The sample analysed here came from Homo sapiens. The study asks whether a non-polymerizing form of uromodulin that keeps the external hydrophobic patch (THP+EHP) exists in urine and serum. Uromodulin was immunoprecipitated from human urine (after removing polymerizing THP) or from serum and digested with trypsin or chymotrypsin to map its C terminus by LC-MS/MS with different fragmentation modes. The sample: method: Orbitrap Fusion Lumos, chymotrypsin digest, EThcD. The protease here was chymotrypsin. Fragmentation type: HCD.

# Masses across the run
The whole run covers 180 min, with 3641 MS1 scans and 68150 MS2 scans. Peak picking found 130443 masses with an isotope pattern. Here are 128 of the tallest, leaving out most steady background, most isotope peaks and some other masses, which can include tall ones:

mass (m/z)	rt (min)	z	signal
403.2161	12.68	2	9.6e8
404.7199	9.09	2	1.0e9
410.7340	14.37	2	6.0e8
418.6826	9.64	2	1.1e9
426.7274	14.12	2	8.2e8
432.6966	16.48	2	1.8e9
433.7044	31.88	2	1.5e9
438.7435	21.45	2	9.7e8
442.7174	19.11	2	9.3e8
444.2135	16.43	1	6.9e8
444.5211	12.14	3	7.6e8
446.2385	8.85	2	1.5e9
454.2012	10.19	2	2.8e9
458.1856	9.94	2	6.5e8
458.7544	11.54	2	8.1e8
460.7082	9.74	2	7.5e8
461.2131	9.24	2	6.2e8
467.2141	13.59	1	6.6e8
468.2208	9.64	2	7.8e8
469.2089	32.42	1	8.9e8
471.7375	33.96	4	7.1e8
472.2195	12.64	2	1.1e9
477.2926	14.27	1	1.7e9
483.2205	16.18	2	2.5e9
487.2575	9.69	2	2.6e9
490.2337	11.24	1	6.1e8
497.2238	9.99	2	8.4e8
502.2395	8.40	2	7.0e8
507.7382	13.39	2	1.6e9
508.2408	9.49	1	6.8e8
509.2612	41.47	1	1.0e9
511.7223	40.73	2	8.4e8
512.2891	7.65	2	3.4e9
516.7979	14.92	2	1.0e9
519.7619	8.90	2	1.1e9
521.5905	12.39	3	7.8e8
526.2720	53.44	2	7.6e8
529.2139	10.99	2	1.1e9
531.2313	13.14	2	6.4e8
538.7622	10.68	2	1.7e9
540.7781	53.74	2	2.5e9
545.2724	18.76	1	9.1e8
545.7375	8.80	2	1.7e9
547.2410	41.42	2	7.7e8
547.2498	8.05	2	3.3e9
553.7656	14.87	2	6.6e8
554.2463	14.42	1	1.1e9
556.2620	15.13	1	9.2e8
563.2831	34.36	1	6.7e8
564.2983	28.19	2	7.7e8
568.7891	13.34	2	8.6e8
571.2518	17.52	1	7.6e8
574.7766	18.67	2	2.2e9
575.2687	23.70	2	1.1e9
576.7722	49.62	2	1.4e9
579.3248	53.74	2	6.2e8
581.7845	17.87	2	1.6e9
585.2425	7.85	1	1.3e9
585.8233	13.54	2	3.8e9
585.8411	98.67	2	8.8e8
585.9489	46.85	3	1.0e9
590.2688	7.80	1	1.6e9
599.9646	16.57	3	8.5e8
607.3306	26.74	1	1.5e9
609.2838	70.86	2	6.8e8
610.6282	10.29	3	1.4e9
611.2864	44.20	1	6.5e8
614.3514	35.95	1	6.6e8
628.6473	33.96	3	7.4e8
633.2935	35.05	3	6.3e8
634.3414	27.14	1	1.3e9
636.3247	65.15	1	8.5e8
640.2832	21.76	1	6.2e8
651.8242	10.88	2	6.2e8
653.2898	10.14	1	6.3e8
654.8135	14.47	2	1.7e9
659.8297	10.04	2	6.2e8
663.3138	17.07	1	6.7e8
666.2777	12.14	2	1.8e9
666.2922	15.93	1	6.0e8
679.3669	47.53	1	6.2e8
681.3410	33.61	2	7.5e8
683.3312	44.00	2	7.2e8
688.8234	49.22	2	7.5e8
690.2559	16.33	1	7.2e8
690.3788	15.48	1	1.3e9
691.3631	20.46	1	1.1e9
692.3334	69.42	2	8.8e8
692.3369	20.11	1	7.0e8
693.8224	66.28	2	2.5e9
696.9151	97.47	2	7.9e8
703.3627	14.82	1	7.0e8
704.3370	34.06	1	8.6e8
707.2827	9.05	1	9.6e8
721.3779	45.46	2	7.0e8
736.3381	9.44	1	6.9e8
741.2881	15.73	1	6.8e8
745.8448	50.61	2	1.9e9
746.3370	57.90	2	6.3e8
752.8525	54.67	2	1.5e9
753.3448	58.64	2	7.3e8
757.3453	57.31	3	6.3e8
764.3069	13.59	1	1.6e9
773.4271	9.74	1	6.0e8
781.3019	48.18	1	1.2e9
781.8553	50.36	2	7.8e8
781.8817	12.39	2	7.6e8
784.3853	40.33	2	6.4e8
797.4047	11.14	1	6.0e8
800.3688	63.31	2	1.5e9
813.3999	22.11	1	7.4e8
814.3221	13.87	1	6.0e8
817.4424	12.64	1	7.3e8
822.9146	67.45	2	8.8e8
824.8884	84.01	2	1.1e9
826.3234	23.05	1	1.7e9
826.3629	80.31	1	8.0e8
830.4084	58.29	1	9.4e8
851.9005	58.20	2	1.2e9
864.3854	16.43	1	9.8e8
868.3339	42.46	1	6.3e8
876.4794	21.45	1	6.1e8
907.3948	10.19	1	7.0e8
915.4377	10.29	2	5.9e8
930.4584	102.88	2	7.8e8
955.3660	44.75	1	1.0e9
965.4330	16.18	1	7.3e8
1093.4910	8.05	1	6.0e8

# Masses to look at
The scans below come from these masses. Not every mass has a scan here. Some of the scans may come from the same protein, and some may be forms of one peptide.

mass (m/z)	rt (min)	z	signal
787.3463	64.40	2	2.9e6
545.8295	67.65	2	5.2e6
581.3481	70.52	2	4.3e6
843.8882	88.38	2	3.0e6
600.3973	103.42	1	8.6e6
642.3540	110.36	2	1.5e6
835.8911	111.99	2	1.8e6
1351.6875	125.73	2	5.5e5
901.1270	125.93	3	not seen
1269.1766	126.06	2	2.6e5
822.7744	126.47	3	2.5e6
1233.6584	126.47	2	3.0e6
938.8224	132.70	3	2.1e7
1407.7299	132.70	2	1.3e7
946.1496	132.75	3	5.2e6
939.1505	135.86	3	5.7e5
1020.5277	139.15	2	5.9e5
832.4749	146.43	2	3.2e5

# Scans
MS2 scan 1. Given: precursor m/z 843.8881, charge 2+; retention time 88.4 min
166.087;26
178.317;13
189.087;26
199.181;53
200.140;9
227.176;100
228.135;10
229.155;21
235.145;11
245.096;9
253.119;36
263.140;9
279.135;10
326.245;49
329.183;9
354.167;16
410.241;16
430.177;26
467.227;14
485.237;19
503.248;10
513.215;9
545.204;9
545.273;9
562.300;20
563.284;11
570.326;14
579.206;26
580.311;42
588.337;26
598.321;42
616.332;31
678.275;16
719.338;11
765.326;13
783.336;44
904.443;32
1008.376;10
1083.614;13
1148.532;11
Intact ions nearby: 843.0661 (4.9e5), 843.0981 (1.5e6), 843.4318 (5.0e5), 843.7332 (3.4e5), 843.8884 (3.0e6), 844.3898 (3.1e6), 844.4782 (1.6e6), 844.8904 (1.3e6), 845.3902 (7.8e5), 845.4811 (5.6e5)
Fragment ions: y1 +F 166.087 | y2 +S 253.119 | y3 +T 354.167 | y7 783.336 | b2 +LI 227.176 | b3 +V 326.245 | b8 904.443 | b10 +PM[Oxidation] 1148.532 | y7-64 719.338 | y7-18 765.326 | a2 199.181 | int. TS 189.087 | int. VY-28 235.145 | int. PM[Oxidation] 245.096 | int. VY 263.140 | int. PM[Oxidation]GQ 430.177
Sequence: LIVYGDQDPM[Oxidation]GQTSF
How sure: 98%
Protein: Putative protein-lysine deacylase ABHD14B (ABHD14B, Q96IU4)

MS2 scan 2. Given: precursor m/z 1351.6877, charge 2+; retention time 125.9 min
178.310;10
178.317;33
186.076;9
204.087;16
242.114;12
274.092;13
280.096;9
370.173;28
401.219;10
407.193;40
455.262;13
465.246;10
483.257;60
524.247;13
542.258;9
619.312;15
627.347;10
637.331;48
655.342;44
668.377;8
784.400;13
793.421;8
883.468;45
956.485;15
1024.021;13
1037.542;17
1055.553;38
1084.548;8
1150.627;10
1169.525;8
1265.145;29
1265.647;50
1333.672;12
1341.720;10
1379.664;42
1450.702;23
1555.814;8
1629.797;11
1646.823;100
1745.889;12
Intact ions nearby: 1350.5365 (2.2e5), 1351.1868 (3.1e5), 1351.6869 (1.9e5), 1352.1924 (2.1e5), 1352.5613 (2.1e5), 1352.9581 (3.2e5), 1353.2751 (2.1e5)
Fragment ions: y7 793.421 | y10 +C[Carbamidomethyl]TD 1169.525 | y12 +PI 1379.664 | y13 +A 1450.702 | y15 +PV 1646.823 | y16 +V 1745.889 | y19^2 +PGF 1024.021 | y24^2 1265.145 | b6 542.258 | b7 +L 655.342 | b10 +PGF 956.485 | b11 +V 1055.553 | y15-17 1629.797 | b6-18 524.247 | b7-18 637.331 | b11-18 1037.542 | a7 627.347 | int. PGS 242.114 | int. PGSQ 370.173 | int. PGFV 401.219 | int. PGSQL 483.257 | y24^2 13C 1265.647
Sequence: TAPGSQLPGFVPVAPIC[Carbamidomethyl]TDKINAANY at M+1
How sure: 90%
Protein: Putative protein-lysine deacylase ABHD14B (ABHD14B, Q96IU4)

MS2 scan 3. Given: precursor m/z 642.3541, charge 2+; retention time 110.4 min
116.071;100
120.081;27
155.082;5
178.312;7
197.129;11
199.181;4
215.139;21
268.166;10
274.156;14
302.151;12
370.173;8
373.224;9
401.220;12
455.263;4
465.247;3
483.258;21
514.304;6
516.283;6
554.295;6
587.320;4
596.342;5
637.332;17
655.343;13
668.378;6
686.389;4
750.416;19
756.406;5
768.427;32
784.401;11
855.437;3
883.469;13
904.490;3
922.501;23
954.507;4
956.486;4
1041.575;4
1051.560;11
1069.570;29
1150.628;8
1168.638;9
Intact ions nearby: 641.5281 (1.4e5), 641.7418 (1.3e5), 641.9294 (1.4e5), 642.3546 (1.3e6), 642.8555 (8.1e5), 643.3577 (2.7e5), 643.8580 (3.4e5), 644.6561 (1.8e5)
Fragment ions: y1 +P 116.071 | y5 516.283 | b2 +LT 215.139 | b7 655.343 | b8 +L 768.427 | b10 +PG 922.501 | b11 +F 1069.570 | b12 +V 1168.638 | y4-18 401.220 | y9-18 883.469 | b2-18 197.129 | b3-18 268.166 | b7-18 637.332 | b8-18 750.416 | b10-18 904.490 | b11-18 1051.560 | b12-18 1150.628 | a11 1041.575 | int. PG 155.082 | int. PGF 302.151 | int. PGSQ 370.173 | int. PGSQL 483.258 | F immonium 120.081
Sequence: LTAPGSQLPGFVP
How sure: 99%
Protein: Putative protein-lysine deacylase ABHD14B (ABHD14B, Q96IU4)

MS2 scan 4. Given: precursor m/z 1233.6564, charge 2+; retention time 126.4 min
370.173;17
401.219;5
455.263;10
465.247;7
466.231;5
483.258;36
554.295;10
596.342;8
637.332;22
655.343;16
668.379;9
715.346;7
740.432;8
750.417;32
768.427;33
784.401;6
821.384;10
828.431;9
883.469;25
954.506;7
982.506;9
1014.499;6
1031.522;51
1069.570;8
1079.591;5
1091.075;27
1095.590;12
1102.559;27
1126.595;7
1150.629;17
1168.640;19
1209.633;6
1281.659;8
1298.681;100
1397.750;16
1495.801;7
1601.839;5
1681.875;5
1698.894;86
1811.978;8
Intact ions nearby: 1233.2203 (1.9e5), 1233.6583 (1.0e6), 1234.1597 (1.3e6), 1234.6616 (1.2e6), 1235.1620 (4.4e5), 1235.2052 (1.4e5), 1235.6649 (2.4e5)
Relative to scan 3, this peptide measures about 1182.60 Da heavier. The peaks in common include that scan's b7, b8, b11 and b12. Moved by the same mass: that scan's y1 to 1298.681 (y12 here), y5 to 1698.894 (y16 here).
Fragment ions: y7 821.384 | y9 +PI 1031.522 | y10 +A 1102.559 | y12 +PV 1298.681 | y13 +V 1397.750 | y15 +GF 1601.839 | y16 +P 1698.894 | y17 +L 1811.978 | y21^2 1091.075 | y22^2 +A 1126.595 | b7 655.343 | b8 +L 768.427 | b11 +PGF 1069.570 | b12 +V 1168.640 | y9-17 1014.499 | y12-17 1281.659 | y16-17 1681.875 | b7-18 637.332 | b8-18 750.417 | b12-18 1150.629 | a8 740.432 | int. PGSQ 370.173 | int. PGFV 401.219 | int. PGSQL 483.258 | int. PIC[Carbamidomethyl]TDK 715.346
Sequence: LTAPGSQLPGFVPVAPIC[Carbamidomethyl]TDKINA
How sure: 90%
Protein: Putative protein-lysine deacylase ABHD14B (ABHD14B, Q96IU4)

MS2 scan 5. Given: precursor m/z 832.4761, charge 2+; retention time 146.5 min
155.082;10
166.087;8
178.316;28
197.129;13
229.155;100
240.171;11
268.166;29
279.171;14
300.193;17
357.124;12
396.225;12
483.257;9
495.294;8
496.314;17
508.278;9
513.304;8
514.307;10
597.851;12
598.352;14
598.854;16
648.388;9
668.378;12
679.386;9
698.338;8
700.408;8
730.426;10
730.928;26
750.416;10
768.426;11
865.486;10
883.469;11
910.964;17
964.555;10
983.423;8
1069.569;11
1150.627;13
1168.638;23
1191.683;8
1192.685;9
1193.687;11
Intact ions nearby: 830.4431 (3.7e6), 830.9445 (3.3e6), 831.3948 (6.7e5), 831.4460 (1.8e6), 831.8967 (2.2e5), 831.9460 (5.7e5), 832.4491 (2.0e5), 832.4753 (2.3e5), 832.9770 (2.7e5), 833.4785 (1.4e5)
Compared with scan 3, this peptide measures about 380.24 Da heavier. The peaks in common include that scan's b8, b11 and b12. Moved by the same mass: scan 3's y1 to 496.314 (y5 here).
Fragment ions: y2 +PI 229.155 | y3 +A 300.193 | y5 +PV 496.314 | b8 768.426 | b9 +P 865.486 | b11 +GF 1069.569 | b12 +V 1168.638 | b2-18 197.129 | b3-18 268.166 | b8-18 750.416 | b12-18 1150.627 | int. PG 155.082 | int. QLPG 396.225 | int. PGSQL 483.257
Sequence: LTAPGSQLPGFVPVAPI
How sure: 90%
Protein: Putative protein-lysine deacylase ABHD14B (ABHD14B, Q96IU4)

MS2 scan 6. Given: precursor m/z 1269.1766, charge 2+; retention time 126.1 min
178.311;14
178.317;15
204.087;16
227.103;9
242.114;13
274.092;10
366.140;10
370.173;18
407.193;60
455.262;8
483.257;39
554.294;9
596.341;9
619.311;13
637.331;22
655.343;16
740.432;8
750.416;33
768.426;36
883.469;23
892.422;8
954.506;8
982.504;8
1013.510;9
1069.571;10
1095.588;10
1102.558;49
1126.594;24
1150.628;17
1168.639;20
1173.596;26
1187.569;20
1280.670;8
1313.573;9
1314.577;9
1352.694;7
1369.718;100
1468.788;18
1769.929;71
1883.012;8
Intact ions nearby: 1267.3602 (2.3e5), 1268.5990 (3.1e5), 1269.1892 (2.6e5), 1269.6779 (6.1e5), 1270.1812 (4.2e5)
Against scan 4, the neutral mass is about 71.04 Da heavier. The peaks in common include that scan's b7, b8, b11 and b12. Shifted by that mass: that scan's y7 to 892.422 (y8 here), y9 to 1102.558 (y10 here), y10 to 1173.596 (y11 here), y12 to 1369.718 (y13 here), y13 to 1468.788 (y14 here).
Fragment ions: y8 892.422 | y10 +PI 1102.558 | y11 +A 1173.596 | y13 +PV 1369.718 | y14 +V 1468.788 | y17 +PGF 1769.929 | y18 +L 1883.012 | y22^2 1126.594 | b7 655.343 | b8 +L 768.426 | b11 +PGF 1069.571 | b12 +V 1168.639 | y13-17 1352.694 | b7-18 637.331 | b8-18 750.416 | b12-18 1150.628 | a8 740.432 | int. PGS 242.114 | int. PGSQ 370.173 | int. PGSQL 483.257
Sequence: LTAPGSQLPGFVPVAPIC[Carbamidomethyl]TDKINAA
How sure: 90%
Protein: Putative protein-lysine deacylase ABHD14B (ABHD14B, Q96IU4)

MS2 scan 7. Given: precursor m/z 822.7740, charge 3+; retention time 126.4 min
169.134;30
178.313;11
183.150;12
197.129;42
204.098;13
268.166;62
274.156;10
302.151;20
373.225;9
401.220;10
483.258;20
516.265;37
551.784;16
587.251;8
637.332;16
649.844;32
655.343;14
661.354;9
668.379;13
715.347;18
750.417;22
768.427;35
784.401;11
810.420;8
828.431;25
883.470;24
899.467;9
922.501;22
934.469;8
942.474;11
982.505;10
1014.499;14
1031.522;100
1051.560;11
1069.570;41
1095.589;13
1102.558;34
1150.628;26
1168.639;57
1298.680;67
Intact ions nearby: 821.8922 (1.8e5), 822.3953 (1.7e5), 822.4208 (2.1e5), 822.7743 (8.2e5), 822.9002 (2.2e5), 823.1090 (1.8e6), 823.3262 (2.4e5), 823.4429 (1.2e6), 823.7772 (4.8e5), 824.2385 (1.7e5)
Same neutral mass as scan 4, at another charge and at about the same time. The peaks in common include scan 4's b7, b8, b11, b12, y9, y10 and y12.
Fragment ions: y2 +NA 204.098 | y6 661.354 | y8 +IC[Carbamidomethyl] 934.469 | y9 +P 1031.522 | y9^2 516.265 | y10 +A 1102.558 | y10^2 551.784 | y12 +PV 1298.680 | y12^2 649.844 | b7 655.343 | b8 +L 768.427 | b10 +PG 922.501 | b11 +F 1069.570 | b12 +V 1168.639 | y9-17 1014.499 | b2-18 197.129 | b3-18 268.166 | b7-18 637.332 | b8-18 750.417 | b11-18 1051.560 | b12-18 1150.628 | int. PGF 302.151 | int. PGFV 401.220 | int. PGSQL 483.258 | int. PIC[Carbamidomethyl]TD 587.251 | int. PIC[Carbamidomethyl]TDK 715.347
Sequence: LTAPGSQLPGFVPVAPIC[Carbamidomethyl]TDKINA
How sure: 90%
Protein: Putative protein-lysine deacylase ABHD14B (ABHD14B, Q96IU4)

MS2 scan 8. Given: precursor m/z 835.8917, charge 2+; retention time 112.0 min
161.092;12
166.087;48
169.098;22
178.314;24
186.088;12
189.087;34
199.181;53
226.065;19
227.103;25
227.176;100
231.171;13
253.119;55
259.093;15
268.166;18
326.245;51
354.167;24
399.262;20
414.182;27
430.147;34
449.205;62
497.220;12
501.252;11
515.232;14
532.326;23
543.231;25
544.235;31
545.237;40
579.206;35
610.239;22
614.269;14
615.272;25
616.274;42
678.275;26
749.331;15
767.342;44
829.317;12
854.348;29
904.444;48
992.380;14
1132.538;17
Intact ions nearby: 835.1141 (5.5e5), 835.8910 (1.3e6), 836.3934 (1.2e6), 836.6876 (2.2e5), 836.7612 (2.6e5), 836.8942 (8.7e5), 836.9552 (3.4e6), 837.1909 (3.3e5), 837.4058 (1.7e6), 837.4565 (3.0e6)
Compared with scan 1, the neutral mass is about 15.99 Da lighter. Shared peaks include scan 1's b2, b3, b8, y1, y2 and y3. Shifted by that mass: scan 1's b10 to 1132.538, y7 to 767.342.
Fragment ions: y1 +F 166.087 | y2 +S 253.119 | y3 +T 354.167 | y7 767.342 | b2 +LI 227.176 | b3 +V 326.245 | b8 904.444 | b10 +PM 1132.538 | y7-18 749.331 | a2 199.181 | int. PMGQ 414.182 | int. PMGQT 515.232
Sequence: LIVYGDQDPMGQTSF
How sure: 99%
Protein: Putative protein-lysine deacylase ABHD14B (ABHD14B, Q96IU4)

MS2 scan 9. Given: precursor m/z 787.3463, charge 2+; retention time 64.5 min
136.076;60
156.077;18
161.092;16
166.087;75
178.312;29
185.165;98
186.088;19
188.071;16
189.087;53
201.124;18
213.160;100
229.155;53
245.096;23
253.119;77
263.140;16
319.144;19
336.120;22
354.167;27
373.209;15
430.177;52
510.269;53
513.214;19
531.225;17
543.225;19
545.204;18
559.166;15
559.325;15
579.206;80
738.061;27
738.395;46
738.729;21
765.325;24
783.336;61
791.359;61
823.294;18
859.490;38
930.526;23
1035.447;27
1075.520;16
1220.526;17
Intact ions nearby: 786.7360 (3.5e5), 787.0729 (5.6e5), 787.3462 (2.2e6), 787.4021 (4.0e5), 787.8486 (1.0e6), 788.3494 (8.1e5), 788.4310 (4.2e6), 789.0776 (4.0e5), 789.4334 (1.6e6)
Against scan 1, this peptide measures about 113.08 Da lighter. Shared peaks include scan 1's y1, y2, y3 and y7. Moved by the same mass: that scan's b3 to 213.160 (b2 here), b8 to 791.359 (b7 here), b10 to 1035.447 (b9 here).
Fragment ions: y1 +F 166.087 | y2 +S 253.119 | y3 +T 354.167 | y7 783.336 | b2 +IV 213.160 | b7 791.359 | b9 +PM[Oxidation] 1035.447 | b11 +GQ 1220.526 | y7-18 765.325 | a2 185.165 | int. TS-28 161.092 | int. GQ 186.088 | int. TS 189.087 | int. PM[Oxidation] 245.096 | int. VY 263.140 | int. YGD 336.120 | int. PM[Oxidation]GQ 430.177 | int. PM[Oxidation]GQT 531.225 | Y immonium 136.076
Sequence: IVYGDQDPM[Oxidation]GQTSF
How sure: 90%
Protein: Putative protein-lysine deacylase ABHD14B (ABHD14B, Q96IU4)

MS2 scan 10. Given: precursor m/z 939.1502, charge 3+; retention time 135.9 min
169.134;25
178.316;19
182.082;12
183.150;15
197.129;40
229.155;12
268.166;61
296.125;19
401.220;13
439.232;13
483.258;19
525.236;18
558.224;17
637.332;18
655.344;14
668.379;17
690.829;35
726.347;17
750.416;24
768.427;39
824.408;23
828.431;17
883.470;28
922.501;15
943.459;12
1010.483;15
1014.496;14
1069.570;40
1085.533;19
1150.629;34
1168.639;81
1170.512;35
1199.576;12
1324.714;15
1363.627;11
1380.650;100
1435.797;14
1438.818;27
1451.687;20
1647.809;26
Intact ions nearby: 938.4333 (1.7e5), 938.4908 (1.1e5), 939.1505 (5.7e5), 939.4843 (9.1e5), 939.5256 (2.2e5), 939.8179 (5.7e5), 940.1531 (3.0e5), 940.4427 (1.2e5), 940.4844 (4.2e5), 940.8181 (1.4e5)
Relative to scan 6, the neutral mass is about 278.09 Da heavier. Recurring here: scan 6's b7, b8, b11 and b12. Moved by the same mass: that scan's y8 to 1170.512 (y10 here), y10 to 1380.650 (y12 here), y11 to 1451.687 (y13 here), y13 to 1647.809 (y15 here).
Fragment ions: y1 +Y 182.082 | y2 +N 296.125 | y9 1010.483 | y10 +C[Carbamidomethyl] 1170.512 | y12 +PI 1380.650 | y12^2 690.829 | y13 +A 1451.687 | y13^2 726.347 | y15 +PV 1647.809 | y15^2 824.408 | b7 655.344 | b8 +L 768.427 | b10 +PG 922.501 | b11 +F 1069.570 | b12 +V 1168.639 | b15 +PVA 1435.797 | y12-17 1363.627 | b2-18 197.129 | b3-18 268.166 | b7-18 637.332 | b8-18 750.416 | b12-18 1150.629 | int. PGFV 401.220 | int. PGSQL 483.258
Sequence: LTAPGSQLPGFVPVAPIC[Carbamidomethyl]TDKIN[Deamidated]AANY
How sure: 80%
Protein: Putative protein-lysine deacylase ABHD14B (ABHD14B, Q96IU4), if the peptide is right

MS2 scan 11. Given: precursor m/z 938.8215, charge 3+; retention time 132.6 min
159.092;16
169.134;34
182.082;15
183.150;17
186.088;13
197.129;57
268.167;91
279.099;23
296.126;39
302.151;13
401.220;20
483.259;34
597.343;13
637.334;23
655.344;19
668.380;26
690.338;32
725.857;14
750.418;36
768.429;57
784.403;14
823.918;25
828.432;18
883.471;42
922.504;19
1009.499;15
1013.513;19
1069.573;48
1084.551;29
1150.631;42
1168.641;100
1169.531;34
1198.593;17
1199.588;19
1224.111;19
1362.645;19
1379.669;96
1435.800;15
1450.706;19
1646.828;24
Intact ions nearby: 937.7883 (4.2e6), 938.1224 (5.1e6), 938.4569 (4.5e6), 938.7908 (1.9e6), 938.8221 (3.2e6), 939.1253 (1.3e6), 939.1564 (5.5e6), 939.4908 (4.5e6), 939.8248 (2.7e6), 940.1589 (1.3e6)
Relative to scan 6, the neutral mass is about 277.10 Da heavier. Shared peaks include that scan's b7, b8, b11 and b12. Shifted by that mass: scan 6's y8 to 1169.531 (y10 here), y10 to 1379.669 (y12 here), y11 to 1450.706 (y13 here), y13 to 1646.828 (y15 here).
Fragment ions: y1 +Y 182.082 | y2 +N 296.126 | y9 1009.499 | y10 +C[Carbamidomethyl] 1169.531 | y12 +PI 1379.669 | y12^2 690.338 | y13 +A 1450.706 | y13^2 725.857 | y15 +PV 1646.828 | y15^2 823.918 | b7 655.344 | b8 +L 768.429 | b10 +PG 922.504 | b11 +F 1069.573 | b12 +V 1168.641 | b15 +PVA 1435.800 | y2-17 279.099 | y12-17 1362.645 | b2-18 197.129 | b3-18 268.167 | b7-18 637.334 | b8-18 750.418 | b12-18 1150.631 | int. NA 186.088 | int. PGF 302.151 | int. PGFV 401.220 | int. PGSQL 483.259 | int. PGFVPV 597.343
Sequence: LTAPGSQLPGFVPVAPIC[Carbamidomethyl]TDKINAANY
How sure: 90%
Protein: Putative protein-lysine deacylase ABHD14B (ABHD14B, Q96IU4)

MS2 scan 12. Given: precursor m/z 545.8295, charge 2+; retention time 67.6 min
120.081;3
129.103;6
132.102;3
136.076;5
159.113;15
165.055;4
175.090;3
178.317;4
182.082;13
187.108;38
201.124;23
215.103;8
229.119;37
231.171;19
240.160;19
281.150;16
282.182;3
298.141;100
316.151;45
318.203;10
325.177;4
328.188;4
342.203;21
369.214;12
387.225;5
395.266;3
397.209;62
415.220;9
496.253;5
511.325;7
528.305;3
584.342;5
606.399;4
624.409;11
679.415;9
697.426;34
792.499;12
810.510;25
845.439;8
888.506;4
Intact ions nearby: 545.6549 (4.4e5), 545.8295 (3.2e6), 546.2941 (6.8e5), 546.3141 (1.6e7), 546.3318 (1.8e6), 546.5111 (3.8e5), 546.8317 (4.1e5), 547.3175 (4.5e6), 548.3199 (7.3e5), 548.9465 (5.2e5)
Fragment ions: y1 +Y 182.082 | y2 +V 281.150 | b2 +SV 187.108 | b6 584.342 | b7 +L 697.426 | b8 +I 810.510 | b7-18 679.415 | b8-18 792.499 | a2 159.113 | int. PAL 282.182 | int. PALI 395.266 | Y immonium 136.076
Sequence: SVKTPALIVY
How sure: 99%
Protein: Putative protein-lysine deacylase ABHD14B (ABHD14B, Q96IU4)

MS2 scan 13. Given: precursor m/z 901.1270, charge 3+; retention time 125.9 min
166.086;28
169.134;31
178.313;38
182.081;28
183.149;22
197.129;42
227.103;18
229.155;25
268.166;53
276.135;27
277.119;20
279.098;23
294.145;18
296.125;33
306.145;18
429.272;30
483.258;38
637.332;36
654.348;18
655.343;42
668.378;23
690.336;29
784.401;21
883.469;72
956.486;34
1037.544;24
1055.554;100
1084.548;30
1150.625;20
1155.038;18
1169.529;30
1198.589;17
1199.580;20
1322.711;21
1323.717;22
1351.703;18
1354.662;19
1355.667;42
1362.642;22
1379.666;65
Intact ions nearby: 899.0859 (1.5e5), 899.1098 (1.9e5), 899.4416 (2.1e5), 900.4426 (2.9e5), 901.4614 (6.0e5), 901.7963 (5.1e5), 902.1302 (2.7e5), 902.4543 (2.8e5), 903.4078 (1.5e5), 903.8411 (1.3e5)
Relative to scan 11, this peptide measures about 113.08 Da lighter. The peaks in common include scan 11's y1, y2, y10, y12 and y12^2. Moved by the same mass: that scan's b8 to 655.343 (b7 here), b11 to 956.486 (b10 here), b12 to 1055.554 (b11 here), b15 to 1322.711 (b14 here).
Fragment ions: y1 +Y 182.081 | y2 +N 296.125 | y10 1169.529 | y12 +PI 1379.666 | y12^2 690.336 | b7 655.343 | b10 +PGF 956.486 | b11 +V 1055.554 | b14 +PVA 1322.711 | y2-17 279.098 | y12-17 1362.642 | b7-18 637.332 | b11-18 1037.544 | int. LPG 268.166 | int. PGSQL 483.258 | b14 13C 1323.717
Sequence: TAPGSQLPGFVPVAPIC[Carbamidomethyl]TDKINAANY
How sure: 90%
Protein: Putative protein-lysine deacylase ABHD14B (ABHD14B, Q96IU4)

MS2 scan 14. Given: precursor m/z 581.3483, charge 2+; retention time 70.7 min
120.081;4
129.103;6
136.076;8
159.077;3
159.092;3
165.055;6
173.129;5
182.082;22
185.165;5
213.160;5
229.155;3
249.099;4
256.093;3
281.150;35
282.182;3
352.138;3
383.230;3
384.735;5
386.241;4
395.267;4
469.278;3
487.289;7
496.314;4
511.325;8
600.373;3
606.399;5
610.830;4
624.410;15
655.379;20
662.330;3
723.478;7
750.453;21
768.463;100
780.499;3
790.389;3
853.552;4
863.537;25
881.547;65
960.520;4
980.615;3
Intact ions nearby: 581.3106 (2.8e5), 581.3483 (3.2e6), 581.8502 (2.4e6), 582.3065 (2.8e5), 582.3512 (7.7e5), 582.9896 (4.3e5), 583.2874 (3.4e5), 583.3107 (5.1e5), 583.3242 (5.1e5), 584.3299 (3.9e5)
Relative to scan 12, this peptide measures about 71.04 Da heavier. Recurring here: that scan's y1 and y2. Moved by the same mass: scan 12's b6 to 655.379 (b7 here), b7 to 768.463 (b8 here), b8 to 881.547 (b9 here).
Fragment ions: y1 +Y 182.082 | y2 +V 281.150 | b2 +AS 159.077 | b4 +VK 386.241 | b5 +T 487.289 | b7 +PA 655.379 | b8 +L 768.463 | b8^2 384.735 | b9 +I 881.547 | b10 +V 980.615 | b5-18 469.278 | b8-18 750.453 | b9-18 863.537 | a9 853.552 | int. IV-28 185.165 | int. IV 213.160 | int. PAL 282.182 | int. TPAL 383.230 | int. PALI 395.267 | Y immonium 136.076
Sequence: ASVKTPALIVY
How sure: 99%
Protein: Putative protein-lysine deacylase ABHD14B (ABHD14B, Q96IU4)

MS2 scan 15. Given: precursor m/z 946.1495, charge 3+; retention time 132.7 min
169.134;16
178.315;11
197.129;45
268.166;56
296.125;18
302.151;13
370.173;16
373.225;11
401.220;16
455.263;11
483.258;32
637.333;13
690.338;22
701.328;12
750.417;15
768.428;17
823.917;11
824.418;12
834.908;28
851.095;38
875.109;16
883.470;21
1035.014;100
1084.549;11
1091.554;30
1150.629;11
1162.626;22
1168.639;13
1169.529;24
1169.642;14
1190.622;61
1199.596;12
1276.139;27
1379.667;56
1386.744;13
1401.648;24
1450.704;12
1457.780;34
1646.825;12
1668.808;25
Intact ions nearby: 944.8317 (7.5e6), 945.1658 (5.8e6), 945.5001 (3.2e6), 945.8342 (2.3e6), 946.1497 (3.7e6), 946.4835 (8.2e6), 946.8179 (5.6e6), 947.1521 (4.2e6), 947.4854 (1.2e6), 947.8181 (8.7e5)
Fragment ions: none made
Sequence: unassigned

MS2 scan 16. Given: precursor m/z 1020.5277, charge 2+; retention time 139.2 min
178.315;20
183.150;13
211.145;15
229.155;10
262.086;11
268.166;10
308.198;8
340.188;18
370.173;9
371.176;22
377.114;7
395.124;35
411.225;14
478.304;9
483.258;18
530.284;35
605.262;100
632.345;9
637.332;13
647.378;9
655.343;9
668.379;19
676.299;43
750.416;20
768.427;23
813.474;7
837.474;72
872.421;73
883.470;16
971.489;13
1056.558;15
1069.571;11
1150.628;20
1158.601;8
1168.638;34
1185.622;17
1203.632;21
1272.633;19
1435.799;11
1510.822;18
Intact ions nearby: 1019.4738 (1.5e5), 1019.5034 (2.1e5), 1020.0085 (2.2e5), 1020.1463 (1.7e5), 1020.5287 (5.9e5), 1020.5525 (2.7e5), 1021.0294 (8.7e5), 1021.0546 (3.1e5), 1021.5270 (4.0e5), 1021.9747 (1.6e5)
Compared with scan 5, the neutral mass is about 376.10 Da heavier. Shared peaks include that scan's b8, b11 and b12. Shifted by that mass: scan 5's y2 to 605.262 (y5 here), y3 to 676.299 (y6 here), y5 to 872.421 (y8 here).
Fragment ions: y3 +C[Carbamidomethyl]TD 395.124 | y5 +PI 605.262 | y6 +A 676.299 | y8 +PV 872.421 | y9 +V 971.489 | y12 +PGF 1272.633 | b7 655.343 | b8 +L 768.427 | b11 +PGF 1069.571 | b12 +V 1168.638 | b15 +PVA 1435.799 | y3-18 377.114 | b3-18 268.166 | b7-18 637.332 | b8-18 750.416 | b12-18 1150.628 | int. LP-28 183.150 | int. LP 211.145 | int. C[Carbamidomethyl]T 262.086 | int. PGSQ 370.173 | int. PIC[Carbamidomethyl] 371.176 | int. PVAPI 478.304 | int. PGSQL 483.258
Sequence: LTAPGSQLPGFVPVAPIC[Carbamidomethyl]TD
How sure: 90%
Protein: Putative protein-lysine deacylase ABHD14B (ABHD14B, Q96IU4)

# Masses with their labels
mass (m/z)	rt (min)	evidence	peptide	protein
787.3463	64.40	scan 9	IVYGDQDPM[Oxidation]GQTSF	ABHD14B
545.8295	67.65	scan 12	SVKTPALIVY	ABHD14B
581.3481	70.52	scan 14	ASVKTPALIVY	ABHD14B
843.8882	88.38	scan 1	LIVYGDQDPM[Oxidation]GQTSF	ABHD14B
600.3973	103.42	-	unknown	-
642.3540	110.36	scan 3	LTAPGSQLPGFVP	ABHD14B
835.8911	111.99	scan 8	LIVYGDQDPMGQTSF	ABHD14B
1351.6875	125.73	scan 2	TAPGSQLPGFVPVAPIC[Carbamidomethyl]TDKINAANY at M+1	ABHD14B
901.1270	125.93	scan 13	TAPGSQLPGFVPVAPIC[Carbamidomethyl]TDKINAANY	ABHD14B
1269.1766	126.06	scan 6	LTAPGSQLPGFVPVAPIC[Carbamidomethyl]TDKINAA	ABHD14B
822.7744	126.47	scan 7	LTAPGSQLPGFVPVAPIC[Carbamidomethyl]TDKINA	ABHD14B
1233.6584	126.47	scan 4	LTAPGSQLPGFVPVAPIC[Carbamidomethyl]TDKINA	ABHD14B
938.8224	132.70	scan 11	LTAPGSQLPGFVPVAPIC[Carbamidomethyl]TDKINAANY	ABHD14B
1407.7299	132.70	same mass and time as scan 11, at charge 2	LTAPGSQLPGFVPVAPIC[Carbamidomethyl]TDKINAANY	ABHD14B
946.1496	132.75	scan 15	unknown	-
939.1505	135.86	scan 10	LTAPGSQLPGFVPVAPIC[Carbamidomethyl]TDKIN[Deamidated]AANY (uncertain)	ABHD14B, if the peptide is right
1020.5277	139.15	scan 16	LTAPGSQLPGFVPVAPIC[Carbamidomethyl]TD	ABHD14B
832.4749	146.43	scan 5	LTAPGSQLPGFVPVAPI	ABHD14B

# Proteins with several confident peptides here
- Scans 1, 2, 3, 4, 5, 6, 7, 8, 9, 11, 12, 13, 14 and 16: 11 peptides of Putative protein-lysine deacylase ABHD14B (ABHD14B, Q96IU4). These scans cover residues 121-169 of its 210 residues. Scan 10 may belong here too.